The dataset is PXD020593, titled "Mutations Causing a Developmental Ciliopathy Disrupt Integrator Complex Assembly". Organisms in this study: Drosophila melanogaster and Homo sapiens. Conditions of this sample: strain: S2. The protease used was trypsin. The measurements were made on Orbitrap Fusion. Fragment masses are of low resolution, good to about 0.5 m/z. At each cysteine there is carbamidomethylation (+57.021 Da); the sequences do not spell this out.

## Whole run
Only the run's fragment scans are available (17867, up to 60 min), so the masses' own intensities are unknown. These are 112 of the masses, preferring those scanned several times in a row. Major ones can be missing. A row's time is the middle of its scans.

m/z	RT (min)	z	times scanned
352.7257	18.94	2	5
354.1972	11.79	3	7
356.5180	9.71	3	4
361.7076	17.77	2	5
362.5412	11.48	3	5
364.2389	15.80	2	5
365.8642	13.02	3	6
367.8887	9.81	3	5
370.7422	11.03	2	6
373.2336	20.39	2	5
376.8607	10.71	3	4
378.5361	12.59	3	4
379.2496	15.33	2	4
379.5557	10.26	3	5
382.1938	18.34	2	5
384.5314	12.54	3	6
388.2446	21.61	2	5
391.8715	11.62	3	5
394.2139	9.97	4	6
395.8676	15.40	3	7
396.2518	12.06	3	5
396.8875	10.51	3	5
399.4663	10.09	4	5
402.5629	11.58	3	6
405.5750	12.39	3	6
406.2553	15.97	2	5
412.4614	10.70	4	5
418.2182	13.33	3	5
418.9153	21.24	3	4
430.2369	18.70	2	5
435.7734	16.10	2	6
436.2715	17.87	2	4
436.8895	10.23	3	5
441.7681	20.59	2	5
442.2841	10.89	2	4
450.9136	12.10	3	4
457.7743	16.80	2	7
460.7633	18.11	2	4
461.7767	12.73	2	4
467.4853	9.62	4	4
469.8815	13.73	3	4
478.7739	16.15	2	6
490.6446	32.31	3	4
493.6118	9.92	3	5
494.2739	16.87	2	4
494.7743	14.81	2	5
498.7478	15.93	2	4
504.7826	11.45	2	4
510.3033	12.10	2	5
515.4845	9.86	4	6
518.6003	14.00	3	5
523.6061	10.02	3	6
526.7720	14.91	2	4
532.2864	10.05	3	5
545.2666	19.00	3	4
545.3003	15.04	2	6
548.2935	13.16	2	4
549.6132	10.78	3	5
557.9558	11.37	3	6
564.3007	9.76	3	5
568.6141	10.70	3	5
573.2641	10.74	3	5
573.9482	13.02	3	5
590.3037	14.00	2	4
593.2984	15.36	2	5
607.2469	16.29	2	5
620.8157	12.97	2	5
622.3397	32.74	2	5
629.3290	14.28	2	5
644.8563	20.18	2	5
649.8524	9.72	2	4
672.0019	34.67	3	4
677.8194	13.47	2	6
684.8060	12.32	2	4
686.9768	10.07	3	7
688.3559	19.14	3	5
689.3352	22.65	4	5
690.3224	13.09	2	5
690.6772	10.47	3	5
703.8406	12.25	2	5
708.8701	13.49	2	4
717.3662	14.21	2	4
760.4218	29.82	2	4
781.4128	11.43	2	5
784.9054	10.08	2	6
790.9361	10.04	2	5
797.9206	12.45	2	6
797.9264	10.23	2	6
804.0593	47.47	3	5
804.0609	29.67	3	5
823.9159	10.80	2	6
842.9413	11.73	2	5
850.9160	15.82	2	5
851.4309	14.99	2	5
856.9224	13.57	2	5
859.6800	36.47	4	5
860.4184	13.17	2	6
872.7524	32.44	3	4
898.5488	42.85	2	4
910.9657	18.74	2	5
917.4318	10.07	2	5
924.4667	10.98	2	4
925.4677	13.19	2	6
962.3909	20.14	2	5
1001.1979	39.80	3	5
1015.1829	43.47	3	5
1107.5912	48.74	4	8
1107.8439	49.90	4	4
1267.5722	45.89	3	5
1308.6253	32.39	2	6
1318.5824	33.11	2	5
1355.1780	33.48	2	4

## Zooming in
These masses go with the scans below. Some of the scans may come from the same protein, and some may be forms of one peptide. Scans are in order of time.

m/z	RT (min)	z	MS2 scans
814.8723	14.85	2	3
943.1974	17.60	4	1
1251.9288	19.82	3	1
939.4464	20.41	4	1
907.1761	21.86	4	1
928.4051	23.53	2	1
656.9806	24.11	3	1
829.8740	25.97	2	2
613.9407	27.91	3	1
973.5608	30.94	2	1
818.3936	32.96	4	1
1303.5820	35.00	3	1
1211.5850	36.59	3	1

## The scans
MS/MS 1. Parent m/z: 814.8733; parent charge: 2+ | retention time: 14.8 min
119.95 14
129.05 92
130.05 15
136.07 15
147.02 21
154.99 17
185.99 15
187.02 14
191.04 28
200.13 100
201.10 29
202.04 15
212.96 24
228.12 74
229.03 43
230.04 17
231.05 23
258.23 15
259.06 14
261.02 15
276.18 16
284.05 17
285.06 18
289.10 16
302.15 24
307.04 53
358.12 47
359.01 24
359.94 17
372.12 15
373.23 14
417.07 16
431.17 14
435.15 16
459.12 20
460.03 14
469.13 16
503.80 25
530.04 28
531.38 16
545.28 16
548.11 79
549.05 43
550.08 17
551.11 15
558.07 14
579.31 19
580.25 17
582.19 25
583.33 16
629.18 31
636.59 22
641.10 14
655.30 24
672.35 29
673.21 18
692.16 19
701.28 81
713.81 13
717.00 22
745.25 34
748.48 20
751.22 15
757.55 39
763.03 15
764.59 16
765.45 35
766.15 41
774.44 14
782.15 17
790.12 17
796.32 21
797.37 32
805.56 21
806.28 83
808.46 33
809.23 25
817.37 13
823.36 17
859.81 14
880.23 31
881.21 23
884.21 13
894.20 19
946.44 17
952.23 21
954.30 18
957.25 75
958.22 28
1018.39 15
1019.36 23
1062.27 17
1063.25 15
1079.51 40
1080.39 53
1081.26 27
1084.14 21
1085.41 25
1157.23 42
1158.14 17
Rank 1: NLGSGDKPDYFQCK
Match probability: 99%
Competing matches: n/a
From: Replication protein A 70 kDa DNA-binding subunit (RPA1, Q24492)
Ion assignments: 147.02 y1, 307.04 y2, 435.15 y3, 582.19 y4, 745.25 y5, 957.25 y7, 1085.41 y8, 629.18 y10++, 701.28 y12++, 228.12 b2, 285.06 b3, 372.12 b4, 672.35 b7, 884.21 b9, 129.05 y1-H2O, 289.10 y2-H2O, 417.07 y3-H2O, 655.30 b7-NH3, 751.22 b8-H2O, 200.13 a2, 119.95 imm. F, 136.07 imm. Y, 958.22 y7 isotope

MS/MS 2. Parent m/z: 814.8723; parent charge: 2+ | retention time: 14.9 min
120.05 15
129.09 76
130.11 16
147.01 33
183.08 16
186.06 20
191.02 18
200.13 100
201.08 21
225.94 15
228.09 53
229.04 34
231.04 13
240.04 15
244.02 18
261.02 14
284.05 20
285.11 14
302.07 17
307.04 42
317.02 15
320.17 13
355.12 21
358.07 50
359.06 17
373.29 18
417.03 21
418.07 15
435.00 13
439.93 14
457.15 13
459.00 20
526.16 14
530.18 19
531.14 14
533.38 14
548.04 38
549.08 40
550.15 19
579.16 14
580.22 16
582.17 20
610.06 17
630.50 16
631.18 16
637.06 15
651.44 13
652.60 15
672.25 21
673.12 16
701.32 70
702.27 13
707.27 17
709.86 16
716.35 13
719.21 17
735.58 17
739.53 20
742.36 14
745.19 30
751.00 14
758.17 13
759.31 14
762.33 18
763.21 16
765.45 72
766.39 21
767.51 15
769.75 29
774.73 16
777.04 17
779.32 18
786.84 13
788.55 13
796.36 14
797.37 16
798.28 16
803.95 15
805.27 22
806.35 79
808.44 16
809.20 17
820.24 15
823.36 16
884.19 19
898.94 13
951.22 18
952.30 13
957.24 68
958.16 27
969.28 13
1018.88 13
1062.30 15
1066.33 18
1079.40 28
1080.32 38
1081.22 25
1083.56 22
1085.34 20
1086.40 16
The same precursor as scan 1 and at about the same time. The peaks in common include that scan's y1, y2, y3, y4, y5, y7, y8 and y12++.
Rank 1: NLGSGDKPDYFQCK
Match probability: 99%
Competing matches: n/a
From: Replication protein A 70 kDa DNA-binding subunit (RPA1, Q24492)
Ion assignments: 147.01 y1, 307.04 y2, 435.00 y3, 582.17 y4, 745.19 y5, 957.24 y7, 1085.34 y8, 701.32 y12++, 228.09 b2, 672.25 b7, 884.19 b9, 129.09 y1-H2O, 355.12 b4-NH3, 526.16 b6-H2O, 200.13 a2, 120.05 imm. F, 958.16 y7 isotope, 1086.40 y8 isotope

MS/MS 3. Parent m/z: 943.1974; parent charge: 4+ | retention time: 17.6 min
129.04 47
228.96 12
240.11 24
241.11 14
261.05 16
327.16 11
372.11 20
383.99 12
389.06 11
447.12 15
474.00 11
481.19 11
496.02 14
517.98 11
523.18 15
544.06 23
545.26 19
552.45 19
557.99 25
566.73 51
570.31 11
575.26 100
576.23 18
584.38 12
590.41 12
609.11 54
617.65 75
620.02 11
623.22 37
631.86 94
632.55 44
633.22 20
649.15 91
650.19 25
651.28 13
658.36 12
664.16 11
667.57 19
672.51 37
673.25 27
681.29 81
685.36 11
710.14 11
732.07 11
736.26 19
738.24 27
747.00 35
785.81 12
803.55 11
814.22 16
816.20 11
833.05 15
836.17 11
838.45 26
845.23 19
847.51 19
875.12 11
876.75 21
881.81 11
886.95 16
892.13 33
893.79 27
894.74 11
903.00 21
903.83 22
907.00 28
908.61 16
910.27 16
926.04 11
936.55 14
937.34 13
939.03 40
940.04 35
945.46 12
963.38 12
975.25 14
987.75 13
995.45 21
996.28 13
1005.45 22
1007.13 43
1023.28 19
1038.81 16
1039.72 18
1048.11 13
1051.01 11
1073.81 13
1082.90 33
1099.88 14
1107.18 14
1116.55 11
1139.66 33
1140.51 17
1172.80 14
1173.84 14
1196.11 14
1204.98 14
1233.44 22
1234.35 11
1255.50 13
Rank 1: KEPSHNNNNNIVMNSSINSGM(ox)THPISSLSPYQNK
Match probability: 99%
Competing matches: n/a
From: Replication protein A 70 kDa DNA-binding subunit (RPA1, Q24492)
Ion assignments: 261.05 y2, 389.06 y3, 552.45 y4, 649.15 y5, 736.26 y6, 936.55 y8, 617.65 y11++, 1082.90 y20++, 1139.66 y21++, 1204.98 y22++, 575.26 b10++, 631.86 b11++, 681.29 b12++, 747.00 b13++, 847.51 b15++, 1048.11 b19++, 129.04 y1-H2O, 1005.45 y9-H2O, 240.11 b2-H2O, 327.16 a3, 995.45 y18++ or b18-H2O++, 650.19 y5 isotope

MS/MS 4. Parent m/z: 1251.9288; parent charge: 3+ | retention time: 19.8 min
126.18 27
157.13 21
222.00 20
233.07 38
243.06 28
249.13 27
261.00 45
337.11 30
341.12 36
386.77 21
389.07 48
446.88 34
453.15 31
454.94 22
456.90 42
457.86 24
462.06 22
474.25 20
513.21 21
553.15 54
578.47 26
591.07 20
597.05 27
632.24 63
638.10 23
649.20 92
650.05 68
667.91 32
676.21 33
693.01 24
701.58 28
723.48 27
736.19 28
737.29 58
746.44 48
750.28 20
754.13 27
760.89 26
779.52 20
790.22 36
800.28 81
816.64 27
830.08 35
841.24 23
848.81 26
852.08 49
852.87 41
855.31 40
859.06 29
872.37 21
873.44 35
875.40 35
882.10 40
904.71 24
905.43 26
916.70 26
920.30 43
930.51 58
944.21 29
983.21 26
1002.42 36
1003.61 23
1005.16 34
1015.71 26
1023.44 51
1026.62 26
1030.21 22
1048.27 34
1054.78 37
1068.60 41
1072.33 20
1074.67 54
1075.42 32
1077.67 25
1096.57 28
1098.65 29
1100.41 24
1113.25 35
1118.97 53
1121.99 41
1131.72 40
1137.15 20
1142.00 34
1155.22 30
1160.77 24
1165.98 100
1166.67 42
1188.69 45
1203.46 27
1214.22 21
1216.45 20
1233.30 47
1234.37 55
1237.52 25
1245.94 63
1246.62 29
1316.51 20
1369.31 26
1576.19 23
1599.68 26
Relative to scan 3, this peptide measures about 16.00 Da lighter. Shared peaks include scan 3's b19++, y2, y3, y5 and y6. Moved by the same mass, divided by the ion's charge: scan 3's y20++ to 1074.67, y21++ to 1131.72.
Rank 1: KEPSHNNNNNIVMNSSINSGMTHPISSLSPYQNK
Match probability: 90%
Competing matches: n/a
From: Replication protein A 70 kDa DNA-binding subunit (RPA1, Q24492)
Ion assignments: 261.00 y2, 389.07 y3, 649.20 y5, 736.19 y6, 1023.44 y9, 1074.67 y20++, 1131.72 y21++, 1246.62 y23++, 983.21 y27+++, 222.00 b4++, 1048.27 b19++, 1142.00 b21++, 841.24 b23+++, 873.44 b24+++, 243.06 y2-H2O, 1216.45 y11-NH3, 1237.52 y23-H2O++, 337.11 b3-H2O, 676.21 b6-NH3, 790.22 b7-NH3, 1245.94 precursor-H2O+++

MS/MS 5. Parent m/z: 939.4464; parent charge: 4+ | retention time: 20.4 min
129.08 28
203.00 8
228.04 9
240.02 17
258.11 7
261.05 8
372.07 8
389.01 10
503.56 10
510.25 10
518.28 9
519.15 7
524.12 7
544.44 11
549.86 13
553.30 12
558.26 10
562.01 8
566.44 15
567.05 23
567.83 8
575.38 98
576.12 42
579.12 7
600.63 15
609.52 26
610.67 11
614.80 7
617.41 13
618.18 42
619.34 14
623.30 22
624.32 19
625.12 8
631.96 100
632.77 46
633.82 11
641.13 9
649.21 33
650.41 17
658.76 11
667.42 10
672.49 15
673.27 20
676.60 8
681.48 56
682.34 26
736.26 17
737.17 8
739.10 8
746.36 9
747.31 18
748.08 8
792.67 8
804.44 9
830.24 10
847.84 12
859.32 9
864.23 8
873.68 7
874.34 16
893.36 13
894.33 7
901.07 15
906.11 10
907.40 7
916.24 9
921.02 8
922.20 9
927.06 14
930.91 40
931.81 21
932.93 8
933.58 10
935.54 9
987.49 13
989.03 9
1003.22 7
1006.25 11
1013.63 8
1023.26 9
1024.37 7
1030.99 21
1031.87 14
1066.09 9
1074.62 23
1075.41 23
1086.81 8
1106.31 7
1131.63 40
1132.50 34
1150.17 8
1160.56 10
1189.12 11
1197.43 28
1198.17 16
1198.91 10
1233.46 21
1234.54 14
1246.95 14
Rank 1: KEPSHNNNNNIVMN(deam)SSINSGMTHPISSLSPYQNK
Match probability: 45%
Competing matches: KEPSHNNNNN(deam)IVMNSSINSGMTHPISSLSPYQNK (15%); KEPSHNNNNNIVMNSSINSGMTHPISSLSPYQNK via the M+1 peak (10%); KEPSHNNN(deam)NNIVMNSSINSGMTHPISSLSPYQNK (10%)
From: Replication protein A 70 kDa DNA-binding subunit (RPA1, Q24492), if the peptide is right
Ion assignments (best match): 261.05 y2, 389.01 y3, 649.21 y5, 736.26 y6, 1023.26 y9, 1233.46 y11, 617.41 y11++, 930.91 y17++, 987.49 y18++, 1030.99 y19++, 1074.62 y20++, 1197.43 y22++, 1246.95 y23++, 907.40 y25+++, 258.11 b2, 579.12 b5, 518.28 b9++, 575.38 b10++, 631.96 b11++, 681.48 b12++, 804.44 b14++, 847.84 b15++, 372.07 y3-NH3, 240.02 b2-H2O, 737.17 y6 isotope, 1234.54 y11 isotope

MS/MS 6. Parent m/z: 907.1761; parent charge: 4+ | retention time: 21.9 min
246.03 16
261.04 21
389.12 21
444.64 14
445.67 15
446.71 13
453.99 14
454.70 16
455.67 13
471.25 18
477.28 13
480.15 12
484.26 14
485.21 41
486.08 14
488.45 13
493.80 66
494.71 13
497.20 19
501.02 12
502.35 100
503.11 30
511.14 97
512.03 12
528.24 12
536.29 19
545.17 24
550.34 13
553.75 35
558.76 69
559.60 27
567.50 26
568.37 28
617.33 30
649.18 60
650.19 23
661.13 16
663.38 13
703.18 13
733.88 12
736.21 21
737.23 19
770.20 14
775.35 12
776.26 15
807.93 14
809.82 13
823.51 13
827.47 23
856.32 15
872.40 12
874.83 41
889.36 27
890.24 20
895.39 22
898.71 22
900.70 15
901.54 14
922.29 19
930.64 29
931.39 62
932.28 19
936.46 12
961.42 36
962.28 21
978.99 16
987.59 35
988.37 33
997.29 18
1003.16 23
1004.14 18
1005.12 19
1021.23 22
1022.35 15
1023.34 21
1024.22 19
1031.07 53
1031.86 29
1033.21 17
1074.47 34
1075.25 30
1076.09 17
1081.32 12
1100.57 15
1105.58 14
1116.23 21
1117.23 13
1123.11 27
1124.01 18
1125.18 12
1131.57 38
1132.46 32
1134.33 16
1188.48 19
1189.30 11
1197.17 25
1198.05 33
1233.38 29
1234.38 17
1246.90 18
Compared with scan 4, this peptide measures about 128.09 Da lighter. Shared peaks include that scan's y2, y3, y5, y6, y9, y20++ and y21++.
Rank 1: EPSHNNNNNIVMNSSINSGMTHPISSLSPYQNK
Match probability: 99%
Competing matches: n/a
From: Replication protein A 70 kDa DNA-binding subunit (RPA1, Q24492)
Ion assignments: 261.04 y2, 389.12 y3, 649.18 y5, 736.21 y6, 936.46 y8, 1023.34 y9, 987.59 y18++, 1031.07 y19++, 1074.47 y20++, 1131.57 y21++, 1021.23 b9, 511.14 b9++, 1134.33 b10, 661.13 b6-H2O, 617.33 b11++ or y11++, 931.39 y17++ or b17-H2O++, 1197.17 y22++ or b22++, 1233.38 b11 or y11, 650.19 y5 isotope, 1022.35 b9 isotope

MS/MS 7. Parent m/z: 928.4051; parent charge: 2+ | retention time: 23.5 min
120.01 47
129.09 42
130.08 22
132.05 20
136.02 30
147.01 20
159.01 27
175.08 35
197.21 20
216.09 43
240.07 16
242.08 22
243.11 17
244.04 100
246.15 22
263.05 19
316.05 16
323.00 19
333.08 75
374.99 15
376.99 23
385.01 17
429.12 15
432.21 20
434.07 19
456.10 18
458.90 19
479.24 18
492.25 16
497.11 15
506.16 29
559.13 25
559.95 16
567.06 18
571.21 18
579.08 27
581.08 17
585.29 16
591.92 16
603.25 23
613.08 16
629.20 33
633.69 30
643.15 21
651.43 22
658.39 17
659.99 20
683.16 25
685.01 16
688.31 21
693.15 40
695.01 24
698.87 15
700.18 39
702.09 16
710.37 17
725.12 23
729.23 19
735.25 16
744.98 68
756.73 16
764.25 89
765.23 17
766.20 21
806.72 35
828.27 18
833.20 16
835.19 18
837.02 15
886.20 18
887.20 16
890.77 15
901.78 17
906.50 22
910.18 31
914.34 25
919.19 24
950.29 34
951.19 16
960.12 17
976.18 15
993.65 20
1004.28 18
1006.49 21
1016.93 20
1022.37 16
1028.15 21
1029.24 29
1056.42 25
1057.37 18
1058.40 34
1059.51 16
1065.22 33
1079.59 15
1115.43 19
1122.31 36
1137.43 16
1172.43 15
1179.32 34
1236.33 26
Rank 1: GWFDNGGGDSVANM(ox)VSAR
Match probability: 99%
Competing matches: n/a
From: Replication protein A 70 kDa DNA-binding subunit (RPA1, Q24492)
Ion assignments: 175.08 y1, 246.15 y2, 333.08 y3, 432.21 y4, 579.08 y5, 693.15 y6, 764.25 y7, 950.29 y9, 1065.22 y10, 1122.31 y11, 1179.32 y12, 1236.33 y13, 806.72 y16++, 244.04 b2, 506.16 b4, 659.99 b6-NH3, 976.18 b10-NH3, 216.09 a2, 919.19 precursor-H2O++, 120.01 imm. F, 159.01 imm. W, 765.23 y7 isotope, 951.19 y9 isotope

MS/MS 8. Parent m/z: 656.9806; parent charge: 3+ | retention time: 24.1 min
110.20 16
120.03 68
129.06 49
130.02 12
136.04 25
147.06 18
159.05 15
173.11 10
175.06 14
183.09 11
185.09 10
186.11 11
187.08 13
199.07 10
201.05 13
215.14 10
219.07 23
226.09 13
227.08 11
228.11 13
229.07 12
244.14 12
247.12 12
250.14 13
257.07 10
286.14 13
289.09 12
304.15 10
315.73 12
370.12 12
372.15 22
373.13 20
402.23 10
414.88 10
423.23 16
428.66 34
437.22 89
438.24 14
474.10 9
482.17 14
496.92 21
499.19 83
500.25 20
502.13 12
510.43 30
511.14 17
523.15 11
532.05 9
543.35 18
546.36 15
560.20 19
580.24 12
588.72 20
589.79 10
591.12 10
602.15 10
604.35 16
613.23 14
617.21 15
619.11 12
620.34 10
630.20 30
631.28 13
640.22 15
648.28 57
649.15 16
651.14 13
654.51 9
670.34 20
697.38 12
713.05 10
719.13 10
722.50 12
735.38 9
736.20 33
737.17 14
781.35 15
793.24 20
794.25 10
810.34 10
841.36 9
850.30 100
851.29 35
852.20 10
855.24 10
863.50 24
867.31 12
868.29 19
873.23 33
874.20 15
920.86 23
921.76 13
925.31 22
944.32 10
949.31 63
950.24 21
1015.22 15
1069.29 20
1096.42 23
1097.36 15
Rank 1: KDDDVYHFVGYMPIGGR
Match probability: 99%
Competing matches: n/a
From: Ubiquitin carboxyl-terminal hydrolase (Uch-L5, Q9XZ61)
Ion assignments: 175.06 y1, 289.09 y3, 402.23 y4, 499.19 y5, 630.20 y6, 793.24 y7, 850.30 y8, 949.31 y9, 1096.42 y10, 617.21 y11++, 863.50 y15++, 920.86 y16++, 474.10 b4, 736.20 b6, 873.23 b7, 437.22 b7++, 560.20 b9++, 588.72 b10++, 670.34 b11++, 482.17 y5-NH3, 613.23 y6-NH3, 719.13 b6-NH3, 855.24 b7-H2O, 120.03 imm. F, 136.04 imm. Y, 500.25 y5 isotope, 631.28 y6 isotope, 737.17 b6 isotope, 794.25 y7 isotope, 851.29 y8 isotope, 874.20 b7 isotope, 950.24 y9 isotope, 1097.36 y10 isotope

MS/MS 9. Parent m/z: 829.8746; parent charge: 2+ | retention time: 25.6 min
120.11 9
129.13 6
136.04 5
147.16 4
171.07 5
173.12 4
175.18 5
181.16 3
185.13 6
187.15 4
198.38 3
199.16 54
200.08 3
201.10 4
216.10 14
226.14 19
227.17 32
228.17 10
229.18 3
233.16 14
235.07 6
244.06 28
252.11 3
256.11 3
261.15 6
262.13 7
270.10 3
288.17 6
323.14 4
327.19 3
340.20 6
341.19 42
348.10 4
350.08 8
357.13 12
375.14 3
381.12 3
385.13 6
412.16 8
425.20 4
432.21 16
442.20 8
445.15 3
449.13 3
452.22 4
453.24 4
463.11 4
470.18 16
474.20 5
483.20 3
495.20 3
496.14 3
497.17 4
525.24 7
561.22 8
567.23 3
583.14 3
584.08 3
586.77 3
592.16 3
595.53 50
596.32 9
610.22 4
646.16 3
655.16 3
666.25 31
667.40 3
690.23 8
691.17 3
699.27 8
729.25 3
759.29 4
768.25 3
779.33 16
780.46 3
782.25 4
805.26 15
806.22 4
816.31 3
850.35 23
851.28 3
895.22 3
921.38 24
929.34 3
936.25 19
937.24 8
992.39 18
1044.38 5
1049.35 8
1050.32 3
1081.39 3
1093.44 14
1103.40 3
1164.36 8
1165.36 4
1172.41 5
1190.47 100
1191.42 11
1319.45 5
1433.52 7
Rank 1: LFSM(ox)DLMDESGEIR
Match probability: 90%
Competing matches: n/a
From: Replication protein A 70 kDa DNA-binding subunit (RPA1, Q24492)
Ion assignments: 175.18 y1, 288.17 y2, 474.20 y4, 561.22 y5, 690.23 y6, 805.26 y7, 936.25 y8, 1049.35 y9, 1164.36 y10, 261.15 b2, 348.10 b3, 495.20 b4, 610.22 b5, 270.10 y2-H2O, 244.06 b2-NH3, 592.16 b5-H2O, 233.16 a2, 120.11 imm. F, 691.17 y6 isotope, 806.22 y7 isotope, 937.24 y8 isotope, 1050.32 y9 isotope, 1165.36 y10 isotope

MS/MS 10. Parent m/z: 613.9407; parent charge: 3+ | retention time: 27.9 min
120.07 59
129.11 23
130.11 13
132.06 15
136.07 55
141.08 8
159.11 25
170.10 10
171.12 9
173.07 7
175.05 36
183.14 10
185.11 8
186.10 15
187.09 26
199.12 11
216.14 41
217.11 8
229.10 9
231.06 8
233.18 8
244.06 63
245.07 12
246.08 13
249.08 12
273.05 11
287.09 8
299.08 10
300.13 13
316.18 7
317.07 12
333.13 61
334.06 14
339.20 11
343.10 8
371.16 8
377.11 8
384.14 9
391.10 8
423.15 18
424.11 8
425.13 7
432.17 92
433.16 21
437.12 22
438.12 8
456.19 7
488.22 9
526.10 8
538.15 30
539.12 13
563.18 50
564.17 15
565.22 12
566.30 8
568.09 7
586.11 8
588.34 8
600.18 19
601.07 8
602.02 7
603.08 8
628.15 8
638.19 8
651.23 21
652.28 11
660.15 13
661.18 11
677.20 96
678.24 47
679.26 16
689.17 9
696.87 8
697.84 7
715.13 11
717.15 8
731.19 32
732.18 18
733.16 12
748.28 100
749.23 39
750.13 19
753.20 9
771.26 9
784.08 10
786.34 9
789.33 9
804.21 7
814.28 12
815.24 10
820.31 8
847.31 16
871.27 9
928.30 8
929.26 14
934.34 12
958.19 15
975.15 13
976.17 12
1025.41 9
Relative to scan 7, this peptide measures about 16.00 Da lighter. Shared peaks include that scan's b2, y1, y2, y3 and y4. Shifted by that mass: scan 7's y5 to 563.18, y7 to 748.28, y9 to 934.34.
Rank 1: GWFDNGGGDSVANMVSAR
Match probability: 99%
Competing matches: n/a
From: Replication protein A 70 kDa DNA-binding subunit (RPA1, Q24492)
Ion assignments: 175.05 y1, 246.08 y2, 333.13 y3, 432.17 y4, 563.18 y5, 748.28 y7, 847.31 y8, 934.34 y9, 244.06 b2, 391.10 b3, 229.10 y2-NH3, 316.18 y3-NH3, 603.08 b5-NH3, 717.15 b7-NH3, 216.14 a2, 339.20 y6++ or b6++, 488.22 b10-H2O++ or b4-H2O, 660.15 b6-NH3 or y6-NH3, 677.20 b6 or y6, 120.07 imm. F, 159.11 imm. W, 433.16 y4 isotope, 564.17 y5 isotope, 749.23 y7 isotope

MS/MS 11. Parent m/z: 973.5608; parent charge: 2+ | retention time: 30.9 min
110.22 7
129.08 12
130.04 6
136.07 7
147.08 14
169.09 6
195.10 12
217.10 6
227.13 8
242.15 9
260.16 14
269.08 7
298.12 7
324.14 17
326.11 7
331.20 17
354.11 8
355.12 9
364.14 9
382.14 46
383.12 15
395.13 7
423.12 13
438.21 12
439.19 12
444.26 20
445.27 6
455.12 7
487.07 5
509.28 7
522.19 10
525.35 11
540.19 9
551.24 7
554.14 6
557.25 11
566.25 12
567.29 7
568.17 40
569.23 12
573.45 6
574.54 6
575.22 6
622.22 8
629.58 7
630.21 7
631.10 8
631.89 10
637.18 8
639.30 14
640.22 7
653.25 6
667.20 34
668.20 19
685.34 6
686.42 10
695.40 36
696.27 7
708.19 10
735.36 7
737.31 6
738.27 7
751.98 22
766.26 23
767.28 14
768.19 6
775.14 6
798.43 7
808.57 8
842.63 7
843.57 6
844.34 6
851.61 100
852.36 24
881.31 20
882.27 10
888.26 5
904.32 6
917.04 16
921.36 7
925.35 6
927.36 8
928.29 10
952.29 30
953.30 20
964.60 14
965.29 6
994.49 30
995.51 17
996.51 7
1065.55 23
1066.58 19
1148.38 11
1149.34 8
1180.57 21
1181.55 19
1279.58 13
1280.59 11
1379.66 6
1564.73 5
Rank 1: IMHGEVVDAPVLQILAIK
Match probability: 99%
Competing matches: n/a
From: Replication protein A 70 kDa DNA-binding subunit (RPA1, Q24492)
Ion assignments: 147.08 y1, 260.16 y2, 331.20 y3, 444.26 y4, 557.25 y5, 685.34 y6, 798.43 y7, 994.49 y9, 1065.55 y10, 1180.57 y11, 1279.58 y12, 1564.73 y15, 851.61 y16++, 917.04 y17++, 382.14 b3, 439.19 b4, 568.17 b5, 667.20 b6, 766.26 b7, 881.31 b8, 952.29 b9, 525.35 b10++, 1148.38 b11, 695.40 b13++, 751.98 b14++, 129.08 y1-H2O, 242.15 y2-H2O, 227.13 b2-H2O, 364.14 b3-H2O, 217.10 a2, 354.11 a3, 540.19 a5, 639.30 a6, 738.27 a7, 964.60 precursor-H2O++, 383.12 b3 isotope, 445.27 y4 isotope, 569.23 b5 isotope, 668.20 b6 isotope, 767.28 b7 isotope, 882.27 b8 isotope, 953.30 b9 isotope, 995.51 y9 isotope, 1066.58 y10 isotope, 1149.34 b11 isotope, 1181.55 y11 isotope, 1280.59 y12 isotope

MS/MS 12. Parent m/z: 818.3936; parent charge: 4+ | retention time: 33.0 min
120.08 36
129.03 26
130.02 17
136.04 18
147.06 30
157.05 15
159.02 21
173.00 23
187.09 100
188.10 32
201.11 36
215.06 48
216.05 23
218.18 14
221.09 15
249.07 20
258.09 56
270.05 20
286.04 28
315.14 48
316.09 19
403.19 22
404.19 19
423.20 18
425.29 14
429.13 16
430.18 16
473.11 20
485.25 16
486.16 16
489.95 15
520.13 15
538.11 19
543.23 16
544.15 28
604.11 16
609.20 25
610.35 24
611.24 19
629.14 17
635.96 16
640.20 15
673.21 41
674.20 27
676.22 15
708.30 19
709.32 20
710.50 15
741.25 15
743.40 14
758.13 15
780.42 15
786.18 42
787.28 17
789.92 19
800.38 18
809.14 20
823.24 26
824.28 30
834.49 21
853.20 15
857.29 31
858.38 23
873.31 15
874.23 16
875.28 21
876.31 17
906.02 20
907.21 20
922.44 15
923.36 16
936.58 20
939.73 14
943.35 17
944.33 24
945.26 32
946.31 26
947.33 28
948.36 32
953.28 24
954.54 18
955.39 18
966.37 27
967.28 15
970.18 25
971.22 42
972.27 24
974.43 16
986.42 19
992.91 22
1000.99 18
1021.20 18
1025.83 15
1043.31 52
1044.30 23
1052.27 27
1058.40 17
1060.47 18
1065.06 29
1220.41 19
Rank 1: WVSSFNEVGEQLLGHTSQEVGEALENDPAK
Match probability: 99%
Competing matches: n/a
From: Replication protein A 70 kDa DNA-binding subunit (RPA1, Q24492)
Ion assignments: 147.06 y1, 218.18 y2, 315.14 y3, 544.15 y5, 673.21 y6, 786.18 y7, 857.29 y8, 986.42 y9, 1043.31 y10, 948.36 y18++, 286.04 b2, 187.09 b3++, 936.58 b17++, 1065.06 b19++, 129.03 y1-H2O, 258.09 a2, 120.08 imm. F, 159.02 imm. W, 787.28 y7 isotope, 1044.30 y10 isotope

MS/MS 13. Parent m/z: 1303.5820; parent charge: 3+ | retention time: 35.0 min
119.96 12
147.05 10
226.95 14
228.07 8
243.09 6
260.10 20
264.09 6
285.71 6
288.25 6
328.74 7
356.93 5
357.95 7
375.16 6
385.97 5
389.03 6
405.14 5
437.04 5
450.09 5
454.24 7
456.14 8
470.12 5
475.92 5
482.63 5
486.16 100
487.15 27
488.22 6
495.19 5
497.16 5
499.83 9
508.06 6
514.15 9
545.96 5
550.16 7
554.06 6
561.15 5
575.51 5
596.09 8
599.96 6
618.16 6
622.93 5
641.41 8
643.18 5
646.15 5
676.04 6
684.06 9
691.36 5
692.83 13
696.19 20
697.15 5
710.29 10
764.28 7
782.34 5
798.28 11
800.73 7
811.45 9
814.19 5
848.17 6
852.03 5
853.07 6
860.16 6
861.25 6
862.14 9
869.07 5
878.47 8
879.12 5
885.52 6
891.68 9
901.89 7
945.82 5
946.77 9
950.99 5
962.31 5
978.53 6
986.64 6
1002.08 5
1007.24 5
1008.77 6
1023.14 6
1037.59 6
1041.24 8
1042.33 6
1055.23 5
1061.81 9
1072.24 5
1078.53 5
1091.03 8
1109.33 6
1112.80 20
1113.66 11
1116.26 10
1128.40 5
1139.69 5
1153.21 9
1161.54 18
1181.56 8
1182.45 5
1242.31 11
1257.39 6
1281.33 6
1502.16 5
Rank 1: QYSSLNNAYEMTFSGETVVQLCEDTDDDPIPEIK
Match probability: 90%
Competing matches: n/a
From: Replication protein A 70 kDa DNA-binding subunit (RPA1, Q24492)
Ion assignments: 147.05 y1, 260.10 y2, 389.03 y3, 486.16 y4, 696.19 y6, 811.45 y7, 1257.39 y11, 878.47 b8, 1061.81 b19++, 243.09 y2-NH3, 561.15 b5-H2O, 861.25 b8-NH3, 1116.26 b20-H2O++, 264.09 a2, 1041.24 b9 or y9, 119.96 imm. F, 487.15 y4 isotope, 697.15 y6 isotope

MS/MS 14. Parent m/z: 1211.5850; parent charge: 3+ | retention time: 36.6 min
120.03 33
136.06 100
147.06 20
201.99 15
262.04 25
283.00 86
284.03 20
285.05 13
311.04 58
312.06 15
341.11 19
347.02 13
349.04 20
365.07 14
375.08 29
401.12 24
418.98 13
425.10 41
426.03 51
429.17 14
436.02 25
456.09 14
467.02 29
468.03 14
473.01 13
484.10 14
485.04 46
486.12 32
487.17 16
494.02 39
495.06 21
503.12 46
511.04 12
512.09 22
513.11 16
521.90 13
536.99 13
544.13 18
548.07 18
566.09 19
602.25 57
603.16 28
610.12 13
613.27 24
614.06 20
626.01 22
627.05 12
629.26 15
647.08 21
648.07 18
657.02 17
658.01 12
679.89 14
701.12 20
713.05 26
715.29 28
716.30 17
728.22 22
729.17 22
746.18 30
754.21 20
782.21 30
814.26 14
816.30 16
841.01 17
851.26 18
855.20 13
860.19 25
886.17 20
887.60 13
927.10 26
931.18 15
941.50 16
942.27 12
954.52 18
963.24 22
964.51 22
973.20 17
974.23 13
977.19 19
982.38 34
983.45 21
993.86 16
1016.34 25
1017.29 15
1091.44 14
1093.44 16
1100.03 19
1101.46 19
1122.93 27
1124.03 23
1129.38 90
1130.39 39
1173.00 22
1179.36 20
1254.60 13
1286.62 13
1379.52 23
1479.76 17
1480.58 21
Rank 1: YFNSYAMLASQLNVMQHNGELEEFTIVQLDK
Match probability: 99%
Competing matches: n/a
From: Replication protein A 70 kDa DNA-binding subunit (RPA1, Q24492)
Ion assignments: 147.06 y1, 262.04 y2, 375.08 y3, 503.12 y4, 602.25 y5, 715.29 y6, 816.30 y7, 1016.34 y17++, 1122.93 y19++, 1286.62 y22++, 1479.76 y26++, 311.04 b2, 425.10 b3, 512.09 b4, 746.18 b6, 494.02 b4-H2O, 728.22 b6-H2O, 860.19 b7-NH3, 283.00 a2, 484.10 a4, 120.03 imm. F, 136.06 imm. Y, 603.16 y5 isotope, 716.30 y6 isotope

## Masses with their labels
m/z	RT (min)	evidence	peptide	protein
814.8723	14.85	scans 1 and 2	NLGSGDKPDYFQCK	RPA1
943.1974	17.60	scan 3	KEPSHNNNNNIVMNSSINSGM(ox)THPISSLSPYQNK	RPA1
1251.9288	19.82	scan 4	KEPSHNNNNNIVMNSSINSGMTHPISSLSPYQNK	RPA1
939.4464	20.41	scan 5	KEPSHNNNNNIVMN(deam)SSINSGMTHPISSLSPYQNK (only a guess)	RPA1, if the peptide is right
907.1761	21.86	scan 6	EPSHNNNNNIVMNSSINSGMTHPISSLSPYQNK	RPA1
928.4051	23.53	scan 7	GWFDNGGGDSVANM(ox)VSAR	RPA1
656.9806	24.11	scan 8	KDDDVYHFVGYMPIGGR	Uch-L5
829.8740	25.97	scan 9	LFSM(ox)DLMDESGEIR	RPA1
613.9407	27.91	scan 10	GWFDNGGGDSVANMVSAR	RPA1
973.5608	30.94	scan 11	IMHGEVVDAPVLQILAIK	RPA1
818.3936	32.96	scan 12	WVSSFNEVGEQLLGHTSQEVGEALENDPAK	RPA1
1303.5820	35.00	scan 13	QYSSLNNAYEMTFSGETVVQLCEDTDDDPIPEIK	RPA1
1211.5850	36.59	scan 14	YFNSYAMLASQLNVMQHNGELEEFTIVQLDK	RPA1

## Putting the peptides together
- Scans 1, 2, 3, 4, 6, 7, 9, 10, 11, 12, 13 and 14: 9 peptides of Replication protein A 70 kDa DNA-binding subunit (RPA1, Q24492). These scans cover residues 14-31, 51-81, 145-178, 203-216, 250-283, 398-415, 435-448 and 511-540 of its 603 residues. Scan 5 may belong here too.